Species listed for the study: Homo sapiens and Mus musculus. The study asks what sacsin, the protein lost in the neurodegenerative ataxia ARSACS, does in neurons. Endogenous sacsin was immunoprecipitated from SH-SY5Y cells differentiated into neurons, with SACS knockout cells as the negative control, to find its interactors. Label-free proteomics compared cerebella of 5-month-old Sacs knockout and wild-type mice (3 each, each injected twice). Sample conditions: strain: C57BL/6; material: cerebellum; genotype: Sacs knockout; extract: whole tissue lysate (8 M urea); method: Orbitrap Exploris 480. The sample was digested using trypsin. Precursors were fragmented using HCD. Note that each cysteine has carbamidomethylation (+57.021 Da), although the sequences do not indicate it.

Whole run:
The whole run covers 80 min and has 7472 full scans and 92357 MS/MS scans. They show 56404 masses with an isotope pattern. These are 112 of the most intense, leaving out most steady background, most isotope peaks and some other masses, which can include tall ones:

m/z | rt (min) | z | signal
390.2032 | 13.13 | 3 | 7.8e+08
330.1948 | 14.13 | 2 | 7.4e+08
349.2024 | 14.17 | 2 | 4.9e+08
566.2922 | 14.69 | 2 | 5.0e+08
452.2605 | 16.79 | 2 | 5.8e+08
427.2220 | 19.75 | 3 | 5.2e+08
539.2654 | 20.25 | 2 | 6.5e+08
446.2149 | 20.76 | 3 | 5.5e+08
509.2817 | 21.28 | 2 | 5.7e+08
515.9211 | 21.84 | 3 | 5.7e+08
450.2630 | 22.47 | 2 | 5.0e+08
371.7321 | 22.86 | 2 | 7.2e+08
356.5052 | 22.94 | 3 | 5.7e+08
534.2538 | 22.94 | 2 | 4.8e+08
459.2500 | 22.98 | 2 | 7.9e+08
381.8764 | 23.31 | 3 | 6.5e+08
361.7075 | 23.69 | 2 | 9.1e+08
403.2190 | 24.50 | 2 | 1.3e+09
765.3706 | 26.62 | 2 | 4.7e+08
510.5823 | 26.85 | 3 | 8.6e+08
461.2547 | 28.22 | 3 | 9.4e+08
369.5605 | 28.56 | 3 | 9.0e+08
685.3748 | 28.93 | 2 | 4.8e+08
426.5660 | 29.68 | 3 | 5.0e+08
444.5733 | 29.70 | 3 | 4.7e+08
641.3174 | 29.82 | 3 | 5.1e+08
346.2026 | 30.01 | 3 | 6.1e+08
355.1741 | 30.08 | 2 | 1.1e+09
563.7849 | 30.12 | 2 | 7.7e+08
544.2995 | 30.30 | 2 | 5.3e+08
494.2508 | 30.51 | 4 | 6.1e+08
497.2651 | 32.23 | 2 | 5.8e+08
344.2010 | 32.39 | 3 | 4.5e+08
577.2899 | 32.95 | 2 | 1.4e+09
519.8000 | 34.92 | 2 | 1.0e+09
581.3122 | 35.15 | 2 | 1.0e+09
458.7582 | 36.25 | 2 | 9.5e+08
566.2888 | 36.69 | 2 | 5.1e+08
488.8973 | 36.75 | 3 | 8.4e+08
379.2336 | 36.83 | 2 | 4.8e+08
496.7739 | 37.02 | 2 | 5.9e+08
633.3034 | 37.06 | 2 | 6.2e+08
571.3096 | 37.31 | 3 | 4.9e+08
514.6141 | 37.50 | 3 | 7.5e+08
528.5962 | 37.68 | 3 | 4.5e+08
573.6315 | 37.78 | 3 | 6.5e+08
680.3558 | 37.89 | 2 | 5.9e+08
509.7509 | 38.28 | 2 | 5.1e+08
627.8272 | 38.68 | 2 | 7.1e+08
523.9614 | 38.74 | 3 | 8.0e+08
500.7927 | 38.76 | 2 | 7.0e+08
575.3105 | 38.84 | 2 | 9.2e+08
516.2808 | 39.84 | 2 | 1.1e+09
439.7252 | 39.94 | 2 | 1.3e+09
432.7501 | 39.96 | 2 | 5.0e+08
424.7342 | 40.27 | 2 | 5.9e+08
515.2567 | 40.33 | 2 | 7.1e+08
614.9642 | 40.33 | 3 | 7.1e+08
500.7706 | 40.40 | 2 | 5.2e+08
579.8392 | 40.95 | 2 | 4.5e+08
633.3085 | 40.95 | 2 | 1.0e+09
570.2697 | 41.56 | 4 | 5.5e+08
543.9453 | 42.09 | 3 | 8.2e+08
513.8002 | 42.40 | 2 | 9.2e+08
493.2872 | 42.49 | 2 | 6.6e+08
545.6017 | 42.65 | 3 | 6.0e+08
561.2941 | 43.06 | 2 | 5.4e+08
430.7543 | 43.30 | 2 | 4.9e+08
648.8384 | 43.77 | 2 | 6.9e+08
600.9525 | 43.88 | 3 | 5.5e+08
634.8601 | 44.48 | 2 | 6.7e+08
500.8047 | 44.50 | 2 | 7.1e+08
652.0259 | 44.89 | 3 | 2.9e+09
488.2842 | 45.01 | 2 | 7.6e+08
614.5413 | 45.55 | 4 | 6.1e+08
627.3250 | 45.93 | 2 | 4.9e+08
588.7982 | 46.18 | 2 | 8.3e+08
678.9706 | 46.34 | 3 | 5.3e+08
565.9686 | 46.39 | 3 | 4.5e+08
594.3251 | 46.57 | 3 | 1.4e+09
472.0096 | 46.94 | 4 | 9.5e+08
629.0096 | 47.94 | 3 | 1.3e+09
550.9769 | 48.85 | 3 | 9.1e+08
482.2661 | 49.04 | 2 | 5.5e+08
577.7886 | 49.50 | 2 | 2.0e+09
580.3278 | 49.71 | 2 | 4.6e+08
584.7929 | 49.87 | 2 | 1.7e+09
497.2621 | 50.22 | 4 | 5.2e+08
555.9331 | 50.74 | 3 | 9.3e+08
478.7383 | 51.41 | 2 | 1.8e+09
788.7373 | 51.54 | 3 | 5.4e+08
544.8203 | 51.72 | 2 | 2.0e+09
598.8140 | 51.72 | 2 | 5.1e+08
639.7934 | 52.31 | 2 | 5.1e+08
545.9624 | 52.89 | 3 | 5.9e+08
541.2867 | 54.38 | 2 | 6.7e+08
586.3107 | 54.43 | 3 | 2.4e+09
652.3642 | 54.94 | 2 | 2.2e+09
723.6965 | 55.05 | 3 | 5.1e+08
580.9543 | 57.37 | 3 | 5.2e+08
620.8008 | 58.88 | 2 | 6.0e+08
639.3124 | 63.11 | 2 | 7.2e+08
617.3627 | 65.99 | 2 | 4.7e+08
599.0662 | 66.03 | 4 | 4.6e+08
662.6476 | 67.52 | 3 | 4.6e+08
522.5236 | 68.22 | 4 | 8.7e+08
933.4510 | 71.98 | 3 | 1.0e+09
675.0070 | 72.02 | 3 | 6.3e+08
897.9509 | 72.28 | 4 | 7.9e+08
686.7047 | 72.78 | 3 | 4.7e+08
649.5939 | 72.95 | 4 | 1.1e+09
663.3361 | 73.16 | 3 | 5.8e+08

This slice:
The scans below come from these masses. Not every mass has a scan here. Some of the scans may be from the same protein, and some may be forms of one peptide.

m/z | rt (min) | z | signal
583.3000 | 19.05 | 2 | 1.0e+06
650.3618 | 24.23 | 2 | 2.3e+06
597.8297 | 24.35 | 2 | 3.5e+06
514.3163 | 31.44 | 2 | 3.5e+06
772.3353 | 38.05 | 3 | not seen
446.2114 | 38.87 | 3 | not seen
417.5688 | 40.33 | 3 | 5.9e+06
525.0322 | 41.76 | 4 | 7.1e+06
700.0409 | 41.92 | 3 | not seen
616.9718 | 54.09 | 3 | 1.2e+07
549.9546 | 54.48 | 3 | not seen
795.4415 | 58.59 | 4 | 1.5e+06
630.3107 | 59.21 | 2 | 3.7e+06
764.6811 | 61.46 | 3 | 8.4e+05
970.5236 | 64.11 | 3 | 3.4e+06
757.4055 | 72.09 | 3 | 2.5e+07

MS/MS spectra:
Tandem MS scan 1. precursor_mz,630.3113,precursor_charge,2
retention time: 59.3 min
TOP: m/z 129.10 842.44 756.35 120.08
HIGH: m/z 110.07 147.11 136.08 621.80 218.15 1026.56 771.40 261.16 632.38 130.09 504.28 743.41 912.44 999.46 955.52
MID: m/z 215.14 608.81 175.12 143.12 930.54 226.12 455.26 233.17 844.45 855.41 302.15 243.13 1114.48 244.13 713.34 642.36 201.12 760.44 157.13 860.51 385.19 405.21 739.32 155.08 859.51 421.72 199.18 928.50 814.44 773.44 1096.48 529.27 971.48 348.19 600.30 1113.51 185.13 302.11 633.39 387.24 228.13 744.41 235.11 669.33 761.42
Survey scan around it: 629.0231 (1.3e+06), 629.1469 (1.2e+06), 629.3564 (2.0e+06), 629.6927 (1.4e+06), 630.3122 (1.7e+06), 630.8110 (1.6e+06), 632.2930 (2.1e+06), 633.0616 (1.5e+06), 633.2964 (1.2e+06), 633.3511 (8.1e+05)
Candidates, best first:
1. [Carbamyl]-RFFFDVGSNK, probability 75%
2. none of these, probability 25%
Source protein: Transcriptional activator protein Pur-alpha (Pura, P42669), if the peptide is right
Interpreted peaks:
- Imm-F, 120.08
- y1-H2O, 129.10
- y1-NH3, 130.09
- y1, 147.11
- y2-NH3, 244.13
- y2, 261.16
- y3, 348.19
- y4, 405.21
- y5, 504.28
- precursor-NH3^2, 621.80
- b5-NH3, 739.32
- b5, 756.35
- b6, 855.41
- b7, 912.44
- a8, 971.48
- b8, 999.46
- b9-NH3, 1096.48
- b9, 1113.51

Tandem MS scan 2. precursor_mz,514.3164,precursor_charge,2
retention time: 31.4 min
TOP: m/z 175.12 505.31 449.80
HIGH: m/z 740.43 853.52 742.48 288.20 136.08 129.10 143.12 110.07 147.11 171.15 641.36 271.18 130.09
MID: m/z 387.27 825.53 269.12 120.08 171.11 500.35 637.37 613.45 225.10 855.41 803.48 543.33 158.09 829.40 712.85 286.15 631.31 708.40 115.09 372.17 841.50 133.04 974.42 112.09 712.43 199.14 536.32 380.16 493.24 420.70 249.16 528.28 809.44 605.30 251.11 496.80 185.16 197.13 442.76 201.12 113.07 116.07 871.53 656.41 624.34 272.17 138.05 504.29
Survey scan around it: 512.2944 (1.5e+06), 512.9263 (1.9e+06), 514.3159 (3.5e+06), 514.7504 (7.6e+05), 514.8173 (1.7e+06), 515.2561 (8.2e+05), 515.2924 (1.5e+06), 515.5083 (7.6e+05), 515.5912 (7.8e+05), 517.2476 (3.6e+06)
Candidates, best first:
1. ERELIVLR, probability 99%
Source protein: 480-kDa ankyrinG (Ank3, W6PPR4)
Interpreted peaks:
- Imm-R-NH3, 112.09
- y1-NH3, 158.09
- y1, 175.12
- b2-NH3, 269.12
- y2-NH3, 271.18
- b2, 286.15
- y2, 288.20
- y3, 387.27
- y7^2, 449.80
- y4, 500.35
- precursor-H2O^2, 505.31
- b4, 528.28
- y5, 613.45
- b5, 641.36
- a6, 712.43
- b6, 740.43
- y6, 742.48
- b7, 853.52

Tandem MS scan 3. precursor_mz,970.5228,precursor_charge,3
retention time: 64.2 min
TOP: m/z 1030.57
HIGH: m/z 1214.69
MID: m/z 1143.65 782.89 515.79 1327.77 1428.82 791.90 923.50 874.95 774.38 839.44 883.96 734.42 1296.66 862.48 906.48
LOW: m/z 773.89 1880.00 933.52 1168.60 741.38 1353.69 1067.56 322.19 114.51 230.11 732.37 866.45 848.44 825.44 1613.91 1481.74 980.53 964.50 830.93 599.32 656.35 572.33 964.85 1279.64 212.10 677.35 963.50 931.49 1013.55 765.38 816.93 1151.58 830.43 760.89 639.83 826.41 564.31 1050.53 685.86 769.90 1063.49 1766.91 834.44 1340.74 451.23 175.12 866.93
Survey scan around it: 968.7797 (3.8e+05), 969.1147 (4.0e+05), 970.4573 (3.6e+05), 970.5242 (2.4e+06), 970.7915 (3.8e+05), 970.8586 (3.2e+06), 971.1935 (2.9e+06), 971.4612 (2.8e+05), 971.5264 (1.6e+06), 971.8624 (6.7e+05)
Candidates, best first:
1. QTVNRGPGLGSTQGQTIALPAQGLIEFR, probability 99%
Source protein: Transcriptional activator protein Pur-alpha (Pura, P42669)
Interpreted peaks:
- y1, 175.12
- b2-H2O, 212.10
- b2, 230.11
- y2, 322.19
- y3, 451.23
- y9^2, 515.79
- y4, 564.31
- y10^2, 572.33
- b5, 599.32
- b13-H2O^2, 639.83
- b6, 656.35
- b14^2, 677.35
- b15-H2O^2, 732.37
- y6, 734.42
- b15^2, 741.38
- b16-H2O^2, 782.89
- b16^2, 791.90
- b17-H2O^2, 839.44
- b17^2, 848.44
- y7, 862.48
- b18-H2O^2, 874.95
- b18^2, 883.96
- b9-NH3, 906.48
- b9, 923.50
- b19-H2O^2, 931.49
- y8, 933.52
- b10-NH3, 963.50
- b10-NH3 iso1, 964.50
- precursor-NH3^3, 964.85
- b10, 980.53
- y9-NH3, 1013.55
- y9, 1030.57
- b11-NH3, 1050.53
- b11, 1067.56
- y10, 1143.65
- b12-NH3, 1151.58
- b12, 1168.60
- y11, 1214.69
- b13-NH3, 1279.64
- b13, 1296.66
- y12, 1327.77
- y26^2, 1340.74
- b14, 1353.69
- y13, 1428.82
- b15, 1481.74
- y15, 1613.91
- b18, 1766.91
- b19, 1880.00

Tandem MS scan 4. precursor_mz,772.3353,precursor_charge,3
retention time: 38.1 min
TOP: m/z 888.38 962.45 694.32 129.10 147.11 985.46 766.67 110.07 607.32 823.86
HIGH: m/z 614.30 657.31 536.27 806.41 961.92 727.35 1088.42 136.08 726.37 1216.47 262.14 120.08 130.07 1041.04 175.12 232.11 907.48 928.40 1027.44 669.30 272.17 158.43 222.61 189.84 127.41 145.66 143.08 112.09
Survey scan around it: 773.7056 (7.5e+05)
Candidates, best first:
1. RFLNNSTEHQCMQEFMDK, probability 90%
Source protein: Histamine N-methyltransferase (Hnmt, Q91VF2)
Interpreted peaks:
- Imm-H, 110.07
- Imm-R-NH3, 112.09
- Imm-F, 120.08
- y1-H2O, 129.10
- y1, 147.11
- y2, 262.14
- b10^2, 614.30
- y5, 669.30
- b11^2, 694.32
- precursor-NH3^3, 766.67
- b13^2, 823.86
- b14^2, 888.38
- y7, 928.40
- b15^2, 961.92
- b16^2, 1027.44
- y8, 1088.42
- y9, 1216.47

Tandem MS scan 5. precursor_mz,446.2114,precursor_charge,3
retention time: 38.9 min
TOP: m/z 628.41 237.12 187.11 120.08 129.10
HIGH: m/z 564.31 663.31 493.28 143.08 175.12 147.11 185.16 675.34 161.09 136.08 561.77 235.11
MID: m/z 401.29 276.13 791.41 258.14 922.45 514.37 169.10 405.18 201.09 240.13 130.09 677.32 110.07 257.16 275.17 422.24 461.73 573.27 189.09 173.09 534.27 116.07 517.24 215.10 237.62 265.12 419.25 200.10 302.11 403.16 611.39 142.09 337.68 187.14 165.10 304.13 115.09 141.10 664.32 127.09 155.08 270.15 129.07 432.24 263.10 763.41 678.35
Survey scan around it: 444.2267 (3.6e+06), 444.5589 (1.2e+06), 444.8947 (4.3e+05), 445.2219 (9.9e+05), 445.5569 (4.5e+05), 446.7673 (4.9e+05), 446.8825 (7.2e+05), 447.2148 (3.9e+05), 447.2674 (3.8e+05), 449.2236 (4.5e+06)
Candidates, best first:
1. DVAEMKEDLMR, probability 99%
Source protein: 480-kDa ankyrinG (Ank3, W6PPR4)
Interpreted peaks:
- y1, 175.12
- a2, 187.11
- b2, 215.10
- a3, 258.14
- y3, 419.25
- y7^2, 461.73
- y4-NH3, 517.24
- y4, 534.27
- y9^2, 561.77
- y5, 663.31
- y6, 791.41
- y7, 922.45

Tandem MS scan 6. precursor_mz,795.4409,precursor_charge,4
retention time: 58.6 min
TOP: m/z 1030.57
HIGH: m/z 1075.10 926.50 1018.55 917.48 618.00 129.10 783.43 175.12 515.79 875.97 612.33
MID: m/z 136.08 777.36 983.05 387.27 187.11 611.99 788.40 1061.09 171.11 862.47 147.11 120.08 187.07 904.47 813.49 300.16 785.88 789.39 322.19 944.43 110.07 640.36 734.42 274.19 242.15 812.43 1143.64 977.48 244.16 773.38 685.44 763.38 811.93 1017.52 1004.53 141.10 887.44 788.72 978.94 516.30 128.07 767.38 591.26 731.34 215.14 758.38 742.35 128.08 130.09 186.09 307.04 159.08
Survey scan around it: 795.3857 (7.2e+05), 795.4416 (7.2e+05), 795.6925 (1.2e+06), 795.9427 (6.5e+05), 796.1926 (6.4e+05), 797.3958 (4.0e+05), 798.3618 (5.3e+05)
Relative to scan 3, the neutral mass is about 269.19 Da heavier. Shared peaks include scan 3's y1, y2, y6, y7, y9, y9^2 and y10. Shifted by that mass, divided by the ion's charge: scan 3's b14^2 to 811.93 (b16^2 here), b15^2 to 875.97 (b17^2 here), b16^2 to 926.50 (b18^2 here), b17^2 to 983.05 (b19^2 here), b18^2 to 1018.55 (b20^2 here).
Candidates, best first:
1. IRQTVNRGPGLGSTQGQTIALPAQGLIEFR, probability 90%
Source protein: Transcriptional activator protein Pur-alpha (Pura, P42669)
Interpreted peaks:
- Imm-F, 120.08
- internal GL, 171.11
- y1, 175.12
- internal QG, 186.09
- internal TI, 215.14
- y2, 322.19
- y9^2, 515.79
- b18^3, 618.00
- y6, 734.42
- b15^2, 783.43
- b16^2, 811.93
- b16^2 iso1, 812.43
- y7, 862.47
- b17^2, 875.97
- b18-H2O^2, 917.48
- b18^2, 926.50
- b19^2, 983.05
- b20^2, 1018.55
- y9, 1030.57
- b21^2, 1075.10
- y10, 1143.64

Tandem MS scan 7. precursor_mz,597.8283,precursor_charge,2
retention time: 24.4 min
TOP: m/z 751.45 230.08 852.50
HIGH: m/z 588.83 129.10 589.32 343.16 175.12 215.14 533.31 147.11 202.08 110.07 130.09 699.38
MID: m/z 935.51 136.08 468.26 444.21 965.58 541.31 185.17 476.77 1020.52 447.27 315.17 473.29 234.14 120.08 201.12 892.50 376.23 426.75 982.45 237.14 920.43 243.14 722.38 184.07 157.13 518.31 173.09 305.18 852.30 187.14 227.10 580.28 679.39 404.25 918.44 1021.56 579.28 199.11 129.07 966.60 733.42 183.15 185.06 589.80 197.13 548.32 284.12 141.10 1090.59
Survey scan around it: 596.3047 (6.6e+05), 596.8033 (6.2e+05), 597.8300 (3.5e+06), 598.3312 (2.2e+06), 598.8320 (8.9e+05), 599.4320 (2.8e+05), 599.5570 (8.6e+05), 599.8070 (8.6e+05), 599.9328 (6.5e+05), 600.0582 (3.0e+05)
Candidates, best first:
1. NDITPLHVASK, probability 99%
Source protein: 480-kDa ankyrinG (Ank3, W6PPR4)
Interpreted peaks:
- Imm-H, 110.07
- y1-H2O, 129.10
- y1-NH3, 130.09
- y1, 147.11
- internal IT-CO, 187.14
- internal IT-H2O, 197.13
- internal TP, 199.11
- a2, 202.08
- internal IT, 215.14
- b2, 230.08
- y2, 234.14
- internal HV, 237.14
- y3, 305.18
- a3, 315.17
- b3, 343.16
- y7^2, 376.23
- y4, 404.25
- y8^2, 426.75
- b4, 444.21
- internal PLHV, 447.27
- internal PLHVA, 518.31
- y5, 541.31
- precursor-NH3^2, 589.32
- y7, 751.45
- y8, 852.50
- y9, 965.58

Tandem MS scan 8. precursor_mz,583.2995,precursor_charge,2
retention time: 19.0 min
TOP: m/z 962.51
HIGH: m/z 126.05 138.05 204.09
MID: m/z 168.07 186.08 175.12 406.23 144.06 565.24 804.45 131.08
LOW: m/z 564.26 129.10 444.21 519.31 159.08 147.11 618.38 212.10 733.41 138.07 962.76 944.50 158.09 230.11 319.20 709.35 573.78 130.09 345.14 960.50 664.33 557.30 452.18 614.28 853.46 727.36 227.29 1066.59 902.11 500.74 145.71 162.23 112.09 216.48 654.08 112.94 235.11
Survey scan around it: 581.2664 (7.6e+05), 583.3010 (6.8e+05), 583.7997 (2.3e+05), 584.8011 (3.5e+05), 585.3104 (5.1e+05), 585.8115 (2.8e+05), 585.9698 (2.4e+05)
Candidates, best first:
1. SAADVISTAK with O-linked sugar of composition HexNAc1 (+203.079 Da); the site is not settled, probability 90%
Source protein: 480-kDa ankyrinG (Ank3, W6PPR4)
Interpreted peaks:
- y1-H2O, 129.10
- y1-NH3, 130.09
- a2, 131.08
- ox HexNAc fragment, 138.05
- ox HexNAc fragment, 144.06
- y1, 147.11
- b2, 159.08
- ox HexNAc-2H2O, 168.07
- ox HexNAc-H2O, 186.08
- ox HexNAc, 204.09
- b3-H2O, 212.10
- b3, 230.11
- y3, 319.20
- b4, 345.14
- y4, 406.23
- b5, 444.21
- y5, 519.31
- b6, 557.30
- y6, 618.38
- b8-H2O, 727.36
- y7, 733.41
- y8, 804.45
- Y0, 962.51

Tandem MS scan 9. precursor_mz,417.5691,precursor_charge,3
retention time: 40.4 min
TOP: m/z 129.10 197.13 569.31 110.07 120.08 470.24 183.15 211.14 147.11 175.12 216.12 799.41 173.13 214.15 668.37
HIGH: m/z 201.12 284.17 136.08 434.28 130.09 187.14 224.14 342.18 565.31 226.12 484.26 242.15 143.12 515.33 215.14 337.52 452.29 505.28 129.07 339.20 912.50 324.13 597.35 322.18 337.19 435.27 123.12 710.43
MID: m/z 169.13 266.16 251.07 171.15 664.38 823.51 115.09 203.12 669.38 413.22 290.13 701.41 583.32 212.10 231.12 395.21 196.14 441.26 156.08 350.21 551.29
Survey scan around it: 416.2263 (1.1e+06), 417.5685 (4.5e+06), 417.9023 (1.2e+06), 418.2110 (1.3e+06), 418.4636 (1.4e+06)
Candidates, best first:
1. QLPIMVVGEHK, probability 50%
2. QLPLMVVGEHK, probability 50%
Source protein: WD repeat-containing protein 47 (Wdr47, Q8CGF6)
Interpreted peaks for the first candidate:
- Imm-H, 110.07
- y1-H2O, 129.10
- y1-NH3, 130.09
- y1, 147.11
- internal LP-CO, 183.15
- internal MV-CO, 203.12
- internal LP, 211.14
- a2, 214.15
- b2-H2O, 224.14
- internal MV, 231.12
- b2, 242.15
- y2-H2O, 266.16
- y2, 284.17
- b3-NH3, 322.18
- y9^3, 337.19
- y9^3 iso1, 337.52
- b3, 339.20
- internal PIM, 342.18
- y3-H2O, 395.21
- y3, 413.22
- b4-H2O, 434.28
- b4, 452.29
- y4, 470.24
- y9^2, 505.28
- y5-H2O, 551.29
- b5-H2O, 565.31
- y5, 569.31
- b5, 583.32
- b6-H2O, 664.38
- y6, 668.37
- y7, 799.41
- y8, 912.50

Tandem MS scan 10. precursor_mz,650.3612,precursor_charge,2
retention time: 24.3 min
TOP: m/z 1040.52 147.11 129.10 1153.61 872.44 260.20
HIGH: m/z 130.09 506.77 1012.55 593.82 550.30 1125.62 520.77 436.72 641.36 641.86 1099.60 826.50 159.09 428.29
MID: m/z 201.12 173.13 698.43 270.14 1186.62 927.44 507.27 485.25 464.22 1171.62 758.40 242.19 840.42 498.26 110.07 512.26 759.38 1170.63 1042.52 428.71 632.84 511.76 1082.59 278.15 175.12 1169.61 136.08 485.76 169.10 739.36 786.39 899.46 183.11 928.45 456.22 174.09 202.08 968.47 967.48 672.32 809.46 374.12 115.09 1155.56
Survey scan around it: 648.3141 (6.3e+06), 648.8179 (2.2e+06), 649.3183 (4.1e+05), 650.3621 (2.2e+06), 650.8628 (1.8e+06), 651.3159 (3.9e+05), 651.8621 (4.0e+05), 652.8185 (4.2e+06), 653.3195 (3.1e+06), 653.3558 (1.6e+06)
Candidates, best first:
1. LSSWQRNPALK, probability 99%
Source protein: Neurochondrin (Ncdn, Q9Z0E0)
Interpreted peaks:
- y1-H2O, 129.10
- y1-NH3, 130.09
- y1, 147.11
- Imm-W, 159.09
- internal PA, 169.10
- a2, 173.13
- b2-H2O, 183.11
- b2, 201.12
- y2-H2O, 242.19
- y2, 260.20
- b3-H2O, 270.14
- y4, 428.29
- b7^2, 436.72
- b4-H2O, 456.22
- b8^2, 485.25
- b9-H2O^2, 511.76
- b9^2, 520.77
- y9^2, 550.30
- y10^2, 593.82
- precursor-H2O^2, 641.36
- precursor-H2O^2 iso1, 641.86
- y6, 698.43
- b6, 758.40
- y7-NH3, 809.46
- y7, 826.50
- b7, 872.44
- b9, 1040.52
- y9, 1099.60
- a10, 1125.62
- b10, 1153.61
- y10-NH3, 1169.61
- y10, 1186.62

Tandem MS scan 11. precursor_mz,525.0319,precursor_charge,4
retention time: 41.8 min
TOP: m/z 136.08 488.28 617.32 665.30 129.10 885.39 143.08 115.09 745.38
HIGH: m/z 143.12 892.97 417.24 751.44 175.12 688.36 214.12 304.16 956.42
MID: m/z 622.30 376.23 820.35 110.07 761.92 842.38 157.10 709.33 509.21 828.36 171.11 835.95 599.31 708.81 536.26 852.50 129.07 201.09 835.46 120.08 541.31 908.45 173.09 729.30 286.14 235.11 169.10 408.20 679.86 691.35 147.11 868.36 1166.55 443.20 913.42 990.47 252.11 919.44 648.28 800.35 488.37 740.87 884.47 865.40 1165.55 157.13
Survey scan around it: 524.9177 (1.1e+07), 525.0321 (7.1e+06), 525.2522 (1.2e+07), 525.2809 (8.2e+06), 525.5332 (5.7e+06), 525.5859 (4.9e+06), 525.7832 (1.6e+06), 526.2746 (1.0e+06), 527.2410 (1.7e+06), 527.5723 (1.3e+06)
Compared with scan 7, the neutral mass is about 902.46 Da heavier. Shared peaks include scan 7's y1, y5, y7, y7^2 and y8.
Candidates, best first:
1. AAAVDFTARNDITPLHVASK, probability 90%
Source protein: 480-kDa ankyrinG (Ank3, W6PPR4)
Interpreted peaks:
- Imm-H, 110.07
- a2, 115.09
- Imm-F, 120.08
- y1-H2O, 129.10
- b2, 143.08
- y1, 147.11
- b3, 214.12
- y7^2, 376.23
- y5, 541.31
- y7, 751.44
- y14^2, 761.92
- y15^2, 835.46
- y8, 852.50
- y16^2, 892.97

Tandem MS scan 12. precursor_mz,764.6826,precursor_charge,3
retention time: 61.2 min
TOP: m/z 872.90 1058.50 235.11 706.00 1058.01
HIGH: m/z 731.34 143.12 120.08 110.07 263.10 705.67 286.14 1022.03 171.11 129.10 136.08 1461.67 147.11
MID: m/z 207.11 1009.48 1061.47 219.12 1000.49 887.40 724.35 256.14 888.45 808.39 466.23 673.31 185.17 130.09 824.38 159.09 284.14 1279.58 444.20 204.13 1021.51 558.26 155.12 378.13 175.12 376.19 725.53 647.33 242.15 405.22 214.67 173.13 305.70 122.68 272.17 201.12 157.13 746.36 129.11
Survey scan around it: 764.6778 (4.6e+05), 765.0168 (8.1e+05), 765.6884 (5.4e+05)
Candidates, best first:
1. GLDFDPWPNNRGDNEVFDGK, probability 90%
Source protein: 480-kDa ankyrinG (Ank3, W6PPR4)
Interpreted peaks:
- Imm-F, 120.08
- y1-H2O, 129.10
- Imm-R, 129.11
- y1-NH3, 130.09
- a2, 143.12
- y1, 147.11
- Imm-W, 159.09
- b2, 171.11
- y2, 204.13
- b3, 286.14
- internal LDF, 376.19
- internal DFD, 378.13
- y4, 466.23
- y13^2, 731.34
- y7, 808.39
- y14^2, 824.38
- y15^2, 872.90
- y18^2, 1061.47
- y13, 1461.67

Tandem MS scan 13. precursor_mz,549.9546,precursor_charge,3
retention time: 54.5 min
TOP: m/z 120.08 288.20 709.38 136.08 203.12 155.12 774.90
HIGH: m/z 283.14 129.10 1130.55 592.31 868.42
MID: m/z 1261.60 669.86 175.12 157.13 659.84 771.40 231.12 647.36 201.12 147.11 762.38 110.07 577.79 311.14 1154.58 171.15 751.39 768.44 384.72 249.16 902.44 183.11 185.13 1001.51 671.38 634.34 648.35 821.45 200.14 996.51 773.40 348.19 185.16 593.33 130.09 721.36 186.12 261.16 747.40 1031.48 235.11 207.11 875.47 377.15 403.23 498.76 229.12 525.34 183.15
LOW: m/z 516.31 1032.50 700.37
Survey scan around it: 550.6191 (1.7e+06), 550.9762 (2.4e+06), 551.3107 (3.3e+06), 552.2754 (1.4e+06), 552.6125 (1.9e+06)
Candidates, best first:
1. VMVSRAEIDMLDIR, probability 99%
Source protein: Annexin A4 (Anxa4, P97429)
Interpreted peaks:
- y1, 175.12
- a2, 203.12
- b2, 231.12
- y2, 288.20
- y3, 403.23
- y4, 516.31
- y5, 647.36
- y11^2, 659.84
- y12-H2O^2, 700.37
- y12^2, 709.38
- y6, 762.38
- b7, 773.40
- y13^2, 774.90
- y7, 875.47
- b9, 1001.51
Likely co-fragmented peptide: FYALSAKFEPFSNK/3 at m/z 550.28, with y1 147.11, y2 261.16, b2 311.14, y3 348.19, y5 592.31, y7 868.42, b10 1154.58

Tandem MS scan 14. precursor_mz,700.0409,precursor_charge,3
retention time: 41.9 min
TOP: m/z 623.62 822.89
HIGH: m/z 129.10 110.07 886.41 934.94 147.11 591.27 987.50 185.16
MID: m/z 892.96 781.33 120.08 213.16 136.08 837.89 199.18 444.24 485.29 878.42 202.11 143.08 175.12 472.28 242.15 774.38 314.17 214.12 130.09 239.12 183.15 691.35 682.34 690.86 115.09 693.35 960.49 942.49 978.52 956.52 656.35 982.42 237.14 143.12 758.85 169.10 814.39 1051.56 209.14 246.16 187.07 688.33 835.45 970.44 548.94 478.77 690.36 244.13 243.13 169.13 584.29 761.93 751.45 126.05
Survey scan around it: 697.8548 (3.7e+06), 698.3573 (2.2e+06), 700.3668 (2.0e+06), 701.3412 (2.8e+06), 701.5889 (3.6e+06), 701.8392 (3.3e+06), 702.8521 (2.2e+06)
Candidates, best first:
1. AAAVDFTARNDITPLHVASK picked at isotope +1, probability 90%
Source protein: 480-kDa ankyrinG (Ank3, W6PPR4)
Interpreted peaks:
- Imm-H, 110.07
- a2, 115.09
- Imm-F, 120.08
- y1-H2O, 129.10
- y1-NH3, 130.09
- b2, 143.08
- y1, 147.11
- b3, 214.12
- y7, 751.45
- y14^2, 761.93
- y15^2, 835.45
- y16^2, 892.96
- y17^2, 942.49

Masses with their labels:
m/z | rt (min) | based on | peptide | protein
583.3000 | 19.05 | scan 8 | SAADVISTAK with O-linked sugar of composition HexNAc1 (+203.079 Da); the site is not settled | Ank3
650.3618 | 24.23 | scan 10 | LSSWQRNPALK | Ncdn
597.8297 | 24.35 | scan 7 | NDITPLHVASK | Ank3
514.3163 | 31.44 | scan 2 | ERELIVLR | Ank3
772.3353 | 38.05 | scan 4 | RFLNNSTEHQCMQEFMDK | Hnmt
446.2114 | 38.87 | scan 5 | DVAEMKEDLMR | Ank3
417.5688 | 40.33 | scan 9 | QLPIMVVGEHK (I or L uncertain) | Wdr47
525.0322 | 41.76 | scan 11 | AAAVDFTARNDITPLHVASK | Ank3
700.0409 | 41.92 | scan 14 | AAAVDFTARNDITPLHVASK picked at isotope +1 | Ank3
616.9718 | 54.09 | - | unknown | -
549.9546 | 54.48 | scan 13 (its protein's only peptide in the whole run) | VMVSRAEIDMLDIR | Anxa4 (rests on one peptide)
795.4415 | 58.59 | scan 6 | IRQTVNRGPGLGSTQGQTIALPAQGLIEFR | Pura
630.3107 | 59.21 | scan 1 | [Carbamyl]-RFFFDVGSNK (uncertain) | Pura, if the peptide is right
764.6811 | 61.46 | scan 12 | GLDFDPWPNNRGDNEVFDGK | Ank3
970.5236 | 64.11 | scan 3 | QTVNRGPGLGSTQGQTIALPAQGLIEFR | Pura
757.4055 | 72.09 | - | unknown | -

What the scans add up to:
- Scans 2, 5, 7, 8, 11, 12 and 14: 6 peptides of 480-kDa ankyrinG (Ank3, W6PPR4). These scans cover residues 258-277, 1074-1081, 1683-1692, 1903-1913 and 3512-3531 of its 4332 residues.
- Scans 3 and 6: 2 peptides of Transcriptional activator protein Pur-alpha (Pura, P42669). These scans cover residues 169-198 of its 321 residues. Scan 1 may belong here too.